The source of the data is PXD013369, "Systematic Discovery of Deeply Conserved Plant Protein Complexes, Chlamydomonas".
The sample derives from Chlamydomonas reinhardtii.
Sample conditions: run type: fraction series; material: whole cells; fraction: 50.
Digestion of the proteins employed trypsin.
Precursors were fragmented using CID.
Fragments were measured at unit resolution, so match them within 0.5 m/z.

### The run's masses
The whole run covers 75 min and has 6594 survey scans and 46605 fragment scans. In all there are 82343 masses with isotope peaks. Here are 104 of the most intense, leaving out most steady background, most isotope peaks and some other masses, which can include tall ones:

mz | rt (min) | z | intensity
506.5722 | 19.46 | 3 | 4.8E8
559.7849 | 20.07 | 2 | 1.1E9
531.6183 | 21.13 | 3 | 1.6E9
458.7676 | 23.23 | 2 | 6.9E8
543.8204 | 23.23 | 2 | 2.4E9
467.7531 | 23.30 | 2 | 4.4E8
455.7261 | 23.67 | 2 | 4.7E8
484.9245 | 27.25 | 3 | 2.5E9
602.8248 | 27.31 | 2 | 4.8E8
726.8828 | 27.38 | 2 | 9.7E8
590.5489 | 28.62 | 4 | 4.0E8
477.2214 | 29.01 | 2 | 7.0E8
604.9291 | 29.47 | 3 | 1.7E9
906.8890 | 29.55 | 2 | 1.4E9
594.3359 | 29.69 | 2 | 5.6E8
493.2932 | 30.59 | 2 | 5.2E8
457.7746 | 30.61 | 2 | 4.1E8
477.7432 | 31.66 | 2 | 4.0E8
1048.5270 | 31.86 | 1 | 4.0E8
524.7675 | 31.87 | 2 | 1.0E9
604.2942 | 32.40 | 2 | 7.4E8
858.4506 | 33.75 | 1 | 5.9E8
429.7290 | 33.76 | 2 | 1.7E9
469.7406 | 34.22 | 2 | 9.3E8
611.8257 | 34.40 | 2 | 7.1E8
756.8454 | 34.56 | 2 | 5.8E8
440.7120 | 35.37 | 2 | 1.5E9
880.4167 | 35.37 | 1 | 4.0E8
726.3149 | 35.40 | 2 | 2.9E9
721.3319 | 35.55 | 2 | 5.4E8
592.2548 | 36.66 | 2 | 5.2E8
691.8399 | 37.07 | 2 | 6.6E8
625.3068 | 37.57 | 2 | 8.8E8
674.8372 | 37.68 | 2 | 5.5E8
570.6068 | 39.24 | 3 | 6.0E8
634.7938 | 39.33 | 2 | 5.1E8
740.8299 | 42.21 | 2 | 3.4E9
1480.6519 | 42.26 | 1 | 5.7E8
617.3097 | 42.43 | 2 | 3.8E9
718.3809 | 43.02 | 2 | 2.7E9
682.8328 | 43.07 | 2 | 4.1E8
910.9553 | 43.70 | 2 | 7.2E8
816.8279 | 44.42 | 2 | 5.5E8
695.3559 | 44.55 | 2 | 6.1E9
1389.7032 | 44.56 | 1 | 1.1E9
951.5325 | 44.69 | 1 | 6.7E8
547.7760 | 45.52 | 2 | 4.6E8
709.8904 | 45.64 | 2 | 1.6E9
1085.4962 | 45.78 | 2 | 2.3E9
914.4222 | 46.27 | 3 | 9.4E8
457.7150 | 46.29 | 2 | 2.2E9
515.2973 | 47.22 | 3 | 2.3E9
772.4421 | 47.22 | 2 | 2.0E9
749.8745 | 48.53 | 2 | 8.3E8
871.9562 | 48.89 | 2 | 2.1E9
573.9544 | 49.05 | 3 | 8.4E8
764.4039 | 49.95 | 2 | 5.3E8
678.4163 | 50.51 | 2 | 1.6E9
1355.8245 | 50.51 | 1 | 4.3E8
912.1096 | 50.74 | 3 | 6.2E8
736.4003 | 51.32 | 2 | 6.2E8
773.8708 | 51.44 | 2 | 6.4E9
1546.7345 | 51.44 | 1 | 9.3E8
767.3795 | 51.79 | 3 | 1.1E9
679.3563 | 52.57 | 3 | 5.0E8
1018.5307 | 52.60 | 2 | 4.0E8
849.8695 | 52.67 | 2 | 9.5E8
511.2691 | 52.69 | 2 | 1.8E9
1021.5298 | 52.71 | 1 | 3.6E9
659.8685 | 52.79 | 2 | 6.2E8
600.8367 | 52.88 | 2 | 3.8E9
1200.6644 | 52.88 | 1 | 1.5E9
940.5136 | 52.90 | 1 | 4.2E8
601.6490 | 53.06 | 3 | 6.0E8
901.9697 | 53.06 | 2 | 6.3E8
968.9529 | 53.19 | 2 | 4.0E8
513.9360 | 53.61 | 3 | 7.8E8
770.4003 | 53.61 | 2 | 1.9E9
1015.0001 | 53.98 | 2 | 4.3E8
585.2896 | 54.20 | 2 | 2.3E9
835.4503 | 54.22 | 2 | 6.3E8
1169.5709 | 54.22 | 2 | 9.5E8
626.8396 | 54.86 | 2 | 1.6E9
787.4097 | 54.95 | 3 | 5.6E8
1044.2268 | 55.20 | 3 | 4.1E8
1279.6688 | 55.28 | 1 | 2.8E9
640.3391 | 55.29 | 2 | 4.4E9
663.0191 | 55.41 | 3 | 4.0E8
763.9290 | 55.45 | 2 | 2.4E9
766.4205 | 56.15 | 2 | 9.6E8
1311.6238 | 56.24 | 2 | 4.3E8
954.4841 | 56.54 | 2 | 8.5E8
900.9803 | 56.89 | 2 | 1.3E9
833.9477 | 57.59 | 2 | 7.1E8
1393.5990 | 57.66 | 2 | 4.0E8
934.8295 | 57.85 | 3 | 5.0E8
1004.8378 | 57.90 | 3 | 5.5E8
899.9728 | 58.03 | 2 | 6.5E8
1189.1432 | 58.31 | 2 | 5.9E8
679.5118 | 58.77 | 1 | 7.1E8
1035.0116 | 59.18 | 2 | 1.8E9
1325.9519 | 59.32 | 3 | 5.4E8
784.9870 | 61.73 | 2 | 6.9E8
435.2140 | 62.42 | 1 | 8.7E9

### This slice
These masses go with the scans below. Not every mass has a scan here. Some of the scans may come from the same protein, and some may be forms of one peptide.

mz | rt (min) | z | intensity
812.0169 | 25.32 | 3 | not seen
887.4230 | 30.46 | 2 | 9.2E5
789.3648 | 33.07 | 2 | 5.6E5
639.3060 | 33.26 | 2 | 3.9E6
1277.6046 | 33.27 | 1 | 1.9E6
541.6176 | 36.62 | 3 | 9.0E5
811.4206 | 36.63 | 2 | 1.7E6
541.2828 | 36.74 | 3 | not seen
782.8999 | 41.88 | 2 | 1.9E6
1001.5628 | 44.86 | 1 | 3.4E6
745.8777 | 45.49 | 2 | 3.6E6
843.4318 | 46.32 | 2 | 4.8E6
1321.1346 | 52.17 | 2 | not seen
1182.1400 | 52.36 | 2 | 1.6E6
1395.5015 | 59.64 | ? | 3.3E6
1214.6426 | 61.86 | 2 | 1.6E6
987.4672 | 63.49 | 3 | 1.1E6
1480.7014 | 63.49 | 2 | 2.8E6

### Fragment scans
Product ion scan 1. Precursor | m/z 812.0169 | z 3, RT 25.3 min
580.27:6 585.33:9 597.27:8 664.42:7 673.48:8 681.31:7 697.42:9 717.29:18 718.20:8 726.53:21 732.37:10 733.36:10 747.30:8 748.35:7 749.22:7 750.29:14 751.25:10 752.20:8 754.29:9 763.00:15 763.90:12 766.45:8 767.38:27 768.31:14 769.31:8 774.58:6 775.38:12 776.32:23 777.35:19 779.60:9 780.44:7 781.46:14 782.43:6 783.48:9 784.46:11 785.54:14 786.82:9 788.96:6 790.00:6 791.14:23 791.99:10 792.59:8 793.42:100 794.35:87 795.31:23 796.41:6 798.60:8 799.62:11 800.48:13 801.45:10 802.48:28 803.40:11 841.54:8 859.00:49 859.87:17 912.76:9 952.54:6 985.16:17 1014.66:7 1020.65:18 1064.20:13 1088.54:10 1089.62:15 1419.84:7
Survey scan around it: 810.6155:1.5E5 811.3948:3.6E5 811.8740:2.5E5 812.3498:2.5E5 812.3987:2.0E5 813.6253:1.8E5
Matched peaks:
859.00,y14²⁺
726.53,y18³⁺
1020.65,y17²⁺ or b9
717.29,b7
985.16,y16²⁺
750.29,y19³⁺
785.54,y13²⁺
1064.20,b19²⁺
1088.54,y9
697.42,y5
754.29,y6
585.33,b6-NH3
718.20,b7 M+1
673.48,b12²⁺
1014.66,b18²⁺
664.42,b12-H2O²⁺
Peptide: NAAHAHDFRPLDSSC[Carbamidomethyl]GC[Carbamidomethyl]MVC[Carbamidomethyl]K picked at isotope +1
Estimated confidence: 85%

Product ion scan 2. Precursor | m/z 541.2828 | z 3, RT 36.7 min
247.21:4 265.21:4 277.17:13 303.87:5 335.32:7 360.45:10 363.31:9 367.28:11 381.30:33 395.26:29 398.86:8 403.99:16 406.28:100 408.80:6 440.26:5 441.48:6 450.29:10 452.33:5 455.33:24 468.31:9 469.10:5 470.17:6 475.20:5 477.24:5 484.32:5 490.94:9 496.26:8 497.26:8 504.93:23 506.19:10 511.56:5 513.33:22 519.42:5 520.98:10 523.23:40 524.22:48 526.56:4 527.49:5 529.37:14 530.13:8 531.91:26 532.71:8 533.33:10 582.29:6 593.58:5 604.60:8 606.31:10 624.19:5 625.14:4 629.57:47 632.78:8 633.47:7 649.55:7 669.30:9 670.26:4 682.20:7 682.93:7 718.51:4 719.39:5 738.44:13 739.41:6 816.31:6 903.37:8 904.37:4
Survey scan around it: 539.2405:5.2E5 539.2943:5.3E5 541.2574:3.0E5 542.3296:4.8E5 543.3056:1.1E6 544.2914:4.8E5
Matched peaks:
403.99,b7²⁺
738.44,b13²⁺
450.29,a4
360.45,b6²⁺
606.31,b5
520.98,b9²⁺
669.30,y6
468.31,b8-H2O²⁺
903.37,y8
816.31,y7
408.80,y7²⁺
582.29,y5
719.39,b6
452.33,y8²⁺
477.24,b8²⁺
904.37,y8 M+1
670.26,y6 M+1
Peptide: HLVQQLSFSYSANK
Estimated confidence: 90%

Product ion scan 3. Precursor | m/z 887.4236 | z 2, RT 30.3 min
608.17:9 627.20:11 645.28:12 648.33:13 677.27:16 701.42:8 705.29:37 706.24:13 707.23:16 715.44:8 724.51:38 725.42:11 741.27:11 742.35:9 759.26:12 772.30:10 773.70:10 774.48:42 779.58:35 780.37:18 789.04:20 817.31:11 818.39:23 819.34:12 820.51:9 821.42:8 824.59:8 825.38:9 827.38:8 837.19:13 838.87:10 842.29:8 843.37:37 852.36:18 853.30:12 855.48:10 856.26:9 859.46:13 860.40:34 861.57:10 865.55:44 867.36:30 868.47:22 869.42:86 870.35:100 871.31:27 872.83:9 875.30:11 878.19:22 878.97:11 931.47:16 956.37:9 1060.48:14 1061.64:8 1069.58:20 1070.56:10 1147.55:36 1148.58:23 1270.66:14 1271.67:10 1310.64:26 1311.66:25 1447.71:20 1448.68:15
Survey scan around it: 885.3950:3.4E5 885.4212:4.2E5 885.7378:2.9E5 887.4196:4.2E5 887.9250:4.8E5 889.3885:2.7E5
Matched peaks:
724.51,y13²⁺
705.29,y7
843.37,b7
1147.55,y11
1310.64,y12
1311.66,y12 M+1
818.39,y8
1148.58,y11 M+1
1447.71,y13
1069.58,b9
931.47,y9
1448.68,y13 M+1
1060.48,y10
1270.66,b12
706.24,y7 M+1
648.33,y6
819.34,y8 M+1
627.20,b5
1070.56,b9 M+1
1271.67,b12 M+1
956.37,b8
825.38,b7-H2O
1061.64,y10 M+1
Peptide: TPQHYSELLGGSEEAR
Estimated confidence: 99%

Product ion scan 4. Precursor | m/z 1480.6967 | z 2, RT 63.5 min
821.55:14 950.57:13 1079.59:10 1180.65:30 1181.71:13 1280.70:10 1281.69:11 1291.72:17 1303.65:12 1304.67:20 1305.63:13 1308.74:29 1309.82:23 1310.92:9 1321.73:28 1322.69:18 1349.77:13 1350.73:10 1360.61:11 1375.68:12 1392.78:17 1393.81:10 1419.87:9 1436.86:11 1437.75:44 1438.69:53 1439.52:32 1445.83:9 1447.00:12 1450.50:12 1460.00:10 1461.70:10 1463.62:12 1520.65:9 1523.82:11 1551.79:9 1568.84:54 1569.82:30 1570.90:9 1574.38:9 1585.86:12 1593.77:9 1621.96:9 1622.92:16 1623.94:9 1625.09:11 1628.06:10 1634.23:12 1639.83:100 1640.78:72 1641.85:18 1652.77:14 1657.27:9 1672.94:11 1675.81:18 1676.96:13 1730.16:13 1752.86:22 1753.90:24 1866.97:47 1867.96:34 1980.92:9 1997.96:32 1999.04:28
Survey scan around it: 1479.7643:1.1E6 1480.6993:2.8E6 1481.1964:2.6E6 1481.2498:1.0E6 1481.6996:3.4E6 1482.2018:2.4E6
Matched peaks:
1639.83,y14
1640.78,y14 M+1
1568.84,y13
1866.97,y16
1437.75,y12
1867.96,y16 M+1
1997.96,y17
1180.65,y10
1569.82,y13 M+1
1308.74,y11
1999.04,y17 M+1
1321.73,b12
1753.90,y15 M+1
1309.82,y11 M+1
1752.86,y15
1304.67,b12-NH3
1322.69,b12 M+1
1392.78,b13
1291.72,y11-NH3
821.55,y7
1652.77,b15
950.57,y8
1181.71,y10 M+1
1305.63,b12-NH3 M+1
1375.68,b13-NH3
1303.65,b12-H2O
1523.82,b14
1079.59,y9
1393.81,b13 M+1
1551.79,y13-NH3
Peptide: GILAC[Carbamidomethyl]LDGYMNIAMEQTEEYVNGQLK
Estimated confidence: 90%

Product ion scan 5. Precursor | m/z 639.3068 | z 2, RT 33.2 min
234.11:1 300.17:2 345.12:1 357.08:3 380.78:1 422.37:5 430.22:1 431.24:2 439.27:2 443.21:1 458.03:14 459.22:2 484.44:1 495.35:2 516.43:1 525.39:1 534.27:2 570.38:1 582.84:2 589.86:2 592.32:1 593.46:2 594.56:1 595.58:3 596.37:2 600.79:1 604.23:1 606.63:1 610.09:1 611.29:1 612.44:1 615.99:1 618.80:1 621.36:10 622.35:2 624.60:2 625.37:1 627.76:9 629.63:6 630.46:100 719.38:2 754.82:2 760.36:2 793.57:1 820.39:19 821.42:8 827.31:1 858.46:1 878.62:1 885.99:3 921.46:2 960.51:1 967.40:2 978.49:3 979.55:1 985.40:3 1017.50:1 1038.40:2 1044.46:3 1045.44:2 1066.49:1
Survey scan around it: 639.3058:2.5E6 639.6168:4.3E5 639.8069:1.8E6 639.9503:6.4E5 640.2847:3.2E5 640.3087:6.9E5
Matched peaks:
630.46,prec-H2O²⁺
820.39,y8
458.03,b5
821.42,y8 M+1
978.49,y10
357.08,b4
1044.46,b11
921.46,y9
582.84,y12²⁺
300.17,b3
459.22,b5 M+1
1045.44,b11 M+1
979.55,y10 M+1
Peptide: [Acetyl]-ADAGTPMTTGVSK
Estimated confidence: 99%

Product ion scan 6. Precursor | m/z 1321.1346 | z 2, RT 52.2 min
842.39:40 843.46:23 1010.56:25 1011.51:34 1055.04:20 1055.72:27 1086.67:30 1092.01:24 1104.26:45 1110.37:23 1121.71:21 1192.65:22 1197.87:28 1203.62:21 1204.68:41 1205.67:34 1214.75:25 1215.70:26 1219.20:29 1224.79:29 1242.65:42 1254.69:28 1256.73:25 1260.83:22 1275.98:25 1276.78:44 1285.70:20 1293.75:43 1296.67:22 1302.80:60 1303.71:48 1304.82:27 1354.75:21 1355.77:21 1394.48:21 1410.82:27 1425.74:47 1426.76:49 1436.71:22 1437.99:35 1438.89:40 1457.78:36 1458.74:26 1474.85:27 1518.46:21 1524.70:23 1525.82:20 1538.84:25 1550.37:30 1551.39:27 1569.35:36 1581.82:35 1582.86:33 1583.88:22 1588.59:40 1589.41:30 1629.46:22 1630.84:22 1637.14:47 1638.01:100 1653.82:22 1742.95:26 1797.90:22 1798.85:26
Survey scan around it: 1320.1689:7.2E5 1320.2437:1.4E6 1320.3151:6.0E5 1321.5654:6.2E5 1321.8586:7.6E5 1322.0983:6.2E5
Matched peaks:
1426.76,y15 M+1
1425.74,y15
842.39,y9
1581.82,y17
1582.86,y17 M+1
1798.85,b19 M+1
1010.56,y11
1214.75,b13
843.46,y9 M+1
1524.70,y16
1797.90,b19
1355.77,y14 M+1
1354.75,y14
1285.70,b14
1525.82,y16 M+1
Peptide: DAMAEAGIDLAGVATDQPAPGAAAAEQK picked at isotope +2
Estimated confidence: 35%
Competing matches: DAMAEAGIDLAGVATDQ[Deamidated]PAPGAAAAEQK picked at isotope +1 (25%)
The extra dalton could be deamidation or an isotope peak.

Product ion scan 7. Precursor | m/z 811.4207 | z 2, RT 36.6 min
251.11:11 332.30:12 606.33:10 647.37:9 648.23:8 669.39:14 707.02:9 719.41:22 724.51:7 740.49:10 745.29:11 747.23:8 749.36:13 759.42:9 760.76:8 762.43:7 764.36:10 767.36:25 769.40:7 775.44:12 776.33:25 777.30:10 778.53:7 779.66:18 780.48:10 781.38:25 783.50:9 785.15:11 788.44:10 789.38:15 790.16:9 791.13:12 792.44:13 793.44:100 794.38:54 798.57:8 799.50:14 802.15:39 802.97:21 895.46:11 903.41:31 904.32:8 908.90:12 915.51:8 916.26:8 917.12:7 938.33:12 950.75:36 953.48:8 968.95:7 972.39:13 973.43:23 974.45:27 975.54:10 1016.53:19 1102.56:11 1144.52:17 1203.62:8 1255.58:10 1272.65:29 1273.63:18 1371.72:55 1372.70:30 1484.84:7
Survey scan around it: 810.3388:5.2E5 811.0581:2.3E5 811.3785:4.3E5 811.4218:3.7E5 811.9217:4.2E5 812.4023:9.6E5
The same neutral mass as scan 2, in a different charge state and at about the same time. Shared peaks include scan 2's b5, b6, y6 and y8.
Matched peaks:
1371.72,y12
802.15,prec-H2O²⁺
903.41,y8
1372.70,y12 M+1
1272.65,y11
719.41,b6
1016.53,y9
1144.52,y10
789.38,b7-NH3
669.39,y6
332.30,y3 or b3-H2O
251.11,b2
1255.58,y11-NH3
788.44,b7-H2O
606.33,b5
904.32,y8 M+1
953.48,b8
1203.62,b10
1484.84,y13
Peptide: HLVQQLSFSYSANK
Estimated confidence: 99%

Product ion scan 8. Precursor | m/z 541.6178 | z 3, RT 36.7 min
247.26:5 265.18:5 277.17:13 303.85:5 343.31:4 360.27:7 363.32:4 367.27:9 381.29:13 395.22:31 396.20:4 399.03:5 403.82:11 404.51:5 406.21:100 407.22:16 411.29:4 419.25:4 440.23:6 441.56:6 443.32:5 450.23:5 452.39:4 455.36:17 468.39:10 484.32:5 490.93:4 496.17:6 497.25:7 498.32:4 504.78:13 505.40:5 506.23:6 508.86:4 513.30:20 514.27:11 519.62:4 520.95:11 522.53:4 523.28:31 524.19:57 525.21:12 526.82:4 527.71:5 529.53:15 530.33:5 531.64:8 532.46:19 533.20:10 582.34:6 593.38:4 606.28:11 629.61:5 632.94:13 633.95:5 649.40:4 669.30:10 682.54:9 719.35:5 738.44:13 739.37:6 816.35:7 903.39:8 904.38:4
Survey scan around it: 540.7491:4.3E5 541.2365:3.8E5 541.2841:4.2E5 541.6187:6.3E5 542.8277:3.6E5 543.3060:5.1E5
Matched peaks:
395.22,b7-H2O²⁺ or b7-NH3²⁺
738.44,b13²⁺
403.82,b7²⁺
520.95,b9²⁺
606.28,b5
468.39,b8-H2O²⁺
669.30,y6
903.39,y8
816.35,y7
582.34,y5
719.35,b6
419.25,y4
508.86,y9²⁺
904.38,y8 M+1
452.39,y8²⁺
Peptide: HLVQQLSFSYSANK picked at isotope +1
Estimated confidence: 99%

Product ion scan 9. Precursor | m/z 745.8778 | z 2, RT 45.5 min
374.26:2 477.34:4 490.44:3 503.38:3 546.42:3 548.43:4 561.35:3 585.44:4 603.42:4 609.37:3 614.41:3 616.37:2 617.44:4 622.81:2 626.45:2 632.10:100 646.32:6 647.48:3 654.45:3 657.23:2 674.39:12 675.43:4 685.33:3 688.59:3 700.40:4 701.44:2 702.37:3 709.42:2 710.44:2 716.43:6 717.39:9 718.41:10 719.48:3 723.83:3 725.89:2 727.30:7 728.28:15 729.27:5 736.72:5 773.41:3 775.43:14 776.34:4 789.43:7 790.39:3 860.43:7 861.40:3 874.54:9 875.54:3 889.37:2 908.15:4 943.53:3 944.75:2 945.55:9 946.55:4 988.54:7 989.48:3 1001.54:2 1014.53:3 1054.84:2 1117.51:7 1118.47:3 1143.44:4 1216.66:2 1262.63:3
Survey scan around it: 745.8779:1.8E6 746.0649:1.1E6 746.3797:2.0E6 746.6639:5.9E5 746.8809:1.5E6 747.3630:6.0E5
Matched peaks:
632.10,y14²⁺
775.43,y9
718.41,y8
945.55,y11
874.54,y10
716.43,b7
477.34,y5
548.43,y6
617.44,b6
946.55,y11 M+1
700.40,y8-H2O
776.34,y9 M+1
1014.53,b11
546.42,b5
1262.63,y14
875.54,y10 M+1
719.48,y8 M+1
773.41,b8
943.53,b10
Peptide: DLPGYAVGGLAGGESK
Estimated confidence: 99%

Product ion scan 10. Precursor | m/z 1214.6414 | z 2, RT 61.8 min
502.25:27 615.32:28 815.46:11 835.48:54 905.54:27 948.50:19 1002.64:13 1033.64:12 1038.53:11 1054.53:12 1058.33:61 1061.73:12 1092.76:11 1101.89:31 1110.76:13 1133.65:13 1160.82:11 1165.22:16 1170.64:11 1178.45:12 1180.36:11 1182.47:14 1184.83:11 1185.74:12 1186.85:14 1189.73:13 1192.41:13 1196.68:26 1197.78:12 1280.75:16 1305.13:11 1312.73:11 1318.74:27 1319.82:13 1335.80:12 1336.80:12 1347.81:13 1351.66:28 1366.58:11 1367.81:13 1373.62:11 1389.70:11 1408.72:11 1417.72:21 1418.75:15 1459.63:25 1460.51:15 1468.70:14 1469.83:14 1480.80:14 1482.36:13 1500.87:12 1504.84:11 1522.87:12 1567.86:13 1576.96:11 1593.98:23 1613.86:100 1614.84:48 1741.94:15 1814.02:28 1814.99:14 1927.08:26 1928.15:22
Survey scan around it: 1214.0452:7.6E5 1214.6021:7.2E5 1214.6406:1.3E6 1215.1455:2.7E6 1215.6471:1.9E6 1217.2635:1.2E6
Matched peaks:
1613.86,y14
1058.33,y18²⁺
835.48,y7
1614.84,y14 M+1
1101.89,y19²⁺
615.32,y5
1814.02,b16
502.25,y4
1318.74,y11
1927.08,b17
1593.98,b14
1928.15,b17 M+1
1417.72,y12
948.50,y8
1741.94,y15
1418.75,y12 M+1
1814.99,b16 M+1
1480.80,b13
1110.76,b10
1319.82,y11 M+1
1367.81,b12
1189.73,y10
1061.73,y9
815.46,b7
1092.76,y19-H2O²⁺ or b10-H2O
1576.96,b14-NH3
Peptide: LLSPEFQPVVEQLIGYLPDDR
Estimated confidence: 99%

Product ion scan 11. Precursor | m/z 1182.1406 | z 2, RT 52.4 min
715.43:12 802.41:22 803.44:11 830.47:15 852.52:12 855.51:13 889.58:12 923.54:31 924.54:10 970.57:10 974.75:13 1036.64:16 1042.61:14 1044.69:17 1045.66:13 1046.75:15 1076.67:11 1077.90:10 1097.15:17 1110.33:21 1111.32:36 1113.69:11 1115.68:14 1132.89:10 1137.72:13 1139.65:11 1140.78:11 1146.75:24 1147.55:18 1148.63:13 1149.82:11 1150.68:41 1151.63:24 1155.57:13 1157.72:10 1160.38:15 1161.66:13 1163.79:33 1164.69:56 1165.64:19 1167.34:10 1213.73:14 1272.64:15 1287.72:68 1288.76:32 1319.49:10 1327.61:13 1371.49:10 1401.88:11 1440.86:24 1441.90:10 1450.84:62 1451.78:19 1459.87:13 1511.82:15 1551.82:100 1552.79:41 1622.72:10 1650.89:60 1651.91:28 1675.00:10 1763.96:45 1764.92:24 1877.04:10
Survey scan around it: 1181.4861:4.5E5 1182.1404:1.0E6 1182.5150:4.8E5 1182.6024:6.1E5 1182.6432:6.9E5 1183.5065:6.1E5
Matched peaks:
1551.82,y13
1287.72,y11
1450.84,y12
1650.89,y14
1763.96,y15
1552.79,y13 M+1
1150.68,y10
1288.76,y11 M+1
923.54,y8
1651.91,y14 M+1
1764.92,y15 M+1
1440.86,b14
1151.63,y10 M+1
1451.78,y12 M+1
1097.15,y20²⁺
1044.69,b20²⁺ or y19-H2O²⁺
1036.64,y9
1511.82,b15
1213.73,b12
1327.61,b13
974.75,y17²⁺
852.52,y7
1076.67,b11
1877.04,y16
924.54,y8 M+1
1441.90,b14 M+1
1675.00,b16
Peptide: GISSAAILVTYHNIAYTQALTR
Estimated confidence: 99%

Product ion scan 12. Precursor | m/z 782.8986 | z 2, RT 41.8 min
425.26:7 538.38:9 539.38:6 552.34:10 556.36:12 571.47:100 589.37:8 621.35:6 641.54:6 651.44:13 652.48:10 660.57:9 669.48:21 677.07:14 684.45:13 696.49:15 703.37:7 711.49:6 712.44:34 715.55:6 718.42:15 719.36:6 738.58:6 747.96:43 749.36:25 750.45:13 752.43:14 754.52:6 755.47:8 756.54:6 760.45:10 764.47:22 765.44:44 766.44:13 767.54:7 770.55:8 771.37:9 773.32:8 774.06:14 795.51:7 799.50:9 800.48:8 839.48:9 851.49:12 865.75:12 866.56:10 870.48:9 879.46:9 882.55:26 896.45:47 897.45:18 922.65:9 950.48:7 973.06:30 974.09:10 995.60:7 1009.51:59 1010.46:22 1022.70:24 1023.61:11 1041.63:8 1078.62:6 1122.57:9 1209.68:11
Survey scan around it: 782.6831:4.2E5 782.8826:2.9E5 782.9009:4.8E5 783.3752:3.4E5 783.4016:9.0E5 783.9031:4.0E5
Matched peaks:
1009.51,y8
896.45,y7
749.36,y6
1010.46,y8 M+1
669.48,b6 or y11²⁺
897.45,y7 M+1
774.06,prec-H2O²⁺
651.44,b6-H2O
750.45,y6 M+1
556.36,b5
1209.68,y10
538.38,b5-H2O
799.50,b7-NH3
1122.57,y9
879.46,y7-NH3
589.37,y5
425.26,b4-H2O
Peptide: INQSIIFC[Carbamidomethyl]NSVNR
Estimated confidence: 99%

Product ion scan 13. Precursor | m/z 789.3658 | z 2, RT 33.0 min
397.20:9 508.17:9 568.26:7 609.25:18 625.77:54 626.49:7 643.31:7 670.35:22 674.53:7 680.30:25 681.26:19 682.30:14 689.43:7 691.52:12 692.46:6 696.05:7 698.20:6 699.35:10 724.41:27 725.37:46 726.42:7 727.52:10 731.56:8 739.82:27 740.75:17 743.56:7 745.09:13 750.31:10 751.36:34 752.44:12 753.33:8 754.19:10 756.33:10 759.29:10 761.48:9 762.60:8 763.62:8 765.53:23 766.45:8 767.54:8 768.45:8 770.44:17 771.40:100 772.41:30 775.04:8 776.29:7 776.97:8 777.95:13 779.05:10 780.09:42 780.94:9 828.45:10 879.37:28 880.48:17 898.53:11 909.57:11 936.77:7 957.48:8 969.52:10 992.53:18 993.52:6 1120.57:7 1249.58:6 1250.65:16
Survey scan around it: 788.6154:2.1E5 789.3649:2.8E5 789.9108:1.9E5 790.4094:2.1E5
Matched peaks:
625.77,y11²⁺
780.09,prec-H2O²⁺
751.36,y7
879.37,y8
680.30,y6
609.25,y5
992.53,y9
880.48,y8 M+1
752.44,y7 M+1
898.53,b8
969.52,b9
699.35,b6
508.17,y4
1120.57,y10
568.26,b5-H2O
689.43,y12²⁺
993.52,y9 M+1
1249.58,y11
Peptide: EAQEQLQAATDSMR
Estimated confidence: 99%

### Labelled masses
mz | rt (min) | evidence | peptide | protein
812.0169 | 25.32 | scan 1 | NAAHAHDFRPLDSSC[Carbamidomethyl]GC[Carbamidomethyl]MVC[Carbamidomethyl]K picked at isotope +1 | Queuine tRNA-ribosyltransferase catalytic subunit 1 (A0A2K3D5N3)
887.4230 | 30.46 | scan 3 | TPQHYSELLGGSEEAR | tRNA (guanine(9)-N(1))-methyltransferase (A0A2K3DPJ9)
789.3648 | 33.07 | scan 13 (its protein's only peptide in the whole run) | EAQEQLQAATDSMR | ABM domain-containing protein (A0A2K3CZJ3) (rests on one peptide)
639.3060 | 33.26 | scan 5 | [Acetyl]-ADAGTPMTTGVSK | Sm domain-containing protein (A8J2L7)
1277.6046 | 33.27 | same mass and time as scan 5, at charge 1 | [Acetyl]-ADAGTPMTTGVSK | Sm domain-containing protein (A8J2L7)
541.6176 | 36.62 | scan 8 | HLVQQLSFSYSANK picked at isotope +1 | tRNA (guanine(9)-N(1))-methyltransferase (A0A2K3DPJ9)
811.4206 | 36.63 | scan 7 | HLVQQLSFSYSANK | tRNA (guanine(9)-N(1))-methyltransferase (A0A2K3DPJ9)
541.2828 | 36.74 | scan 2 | HLVQQLSFSYSANK | tRNA (guanine(9)-N(1))-methyltransferase (A0A2K3DPJ9)
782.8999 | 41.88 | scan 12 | INQSIIFC[Carbamidomethyl]NSVNR | RNA helicase (A8IT25)
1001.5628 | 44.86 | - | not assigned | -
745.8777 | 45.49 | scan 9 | DLPGYAVGGLAGGESK | Queuine tRNA-ribosyltransferase catalytic subunit 1 (A0A2K3D5N3)
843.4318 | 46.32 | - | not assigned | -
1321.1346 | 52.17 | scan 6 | DAMAEAGIDLAGVATDQPAPGAAAAEQK picked at isotope +2 (only a guess) | Queuine tRNA-ribosyltransferase catalytic subunit 1 (A0A2K3D5N3), if the peptide is right
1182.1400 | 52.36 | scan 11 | GISSAAILVTYHNIAYTQALTR | Queuine tRNA-ribosyltransferase catalytic subunit 1 (A0A2K3D5N3)
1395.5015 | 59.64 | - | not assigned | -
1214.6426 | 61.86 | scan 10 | LLSPEFQPVVEQLIGYLPDDR | RNA helicase (A8IT25)
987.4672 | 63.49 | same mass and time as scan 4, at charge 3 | GILAC[Carbamidomethyl]LDGYMNIAMEQTEEYVNGQLK | Sm domain-containing protein (A8J2L7)
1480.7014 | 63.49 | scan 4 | GILAC[Carbamidomethyl]LDGYMNIAMEQTEEYVNGQLK | Sm domain-containing protein (A8J2L7)

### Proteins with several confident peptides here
- Scans 1, 9 and 11: 3 peptides of Queuine tRNA-ribosyltransferase catalytic subunit 1 (CHLRE_12g558400v5, A0A2K3D5N3). These scans cover residues 224-239, 309-329 and 343-364 of its 451 residues. Scan 6 may belong here too.
- Scans 2, 3, 7 and 8: 2 peptides of tRNA (guanine(9)-N(1))-methyltransferase (CHLRE_06g278500v5, A0A2K3DPJ9). These scans cover residues 163-176 and 212-227 of its 431 residues.
- Scans 4 and 5: 2 peptides of Sm domain-containing protein (CHLRE_03g151750v5, A8J2L7). These scans cover residues 2-14 and 40-65 of its 89 residues.
- Scans 10 and 12: 2 peptides of RNA helicase (CHLRE_04g223850v5, A8IT25). These scans cover residues 185-205 and 268-280 of its 405 residues.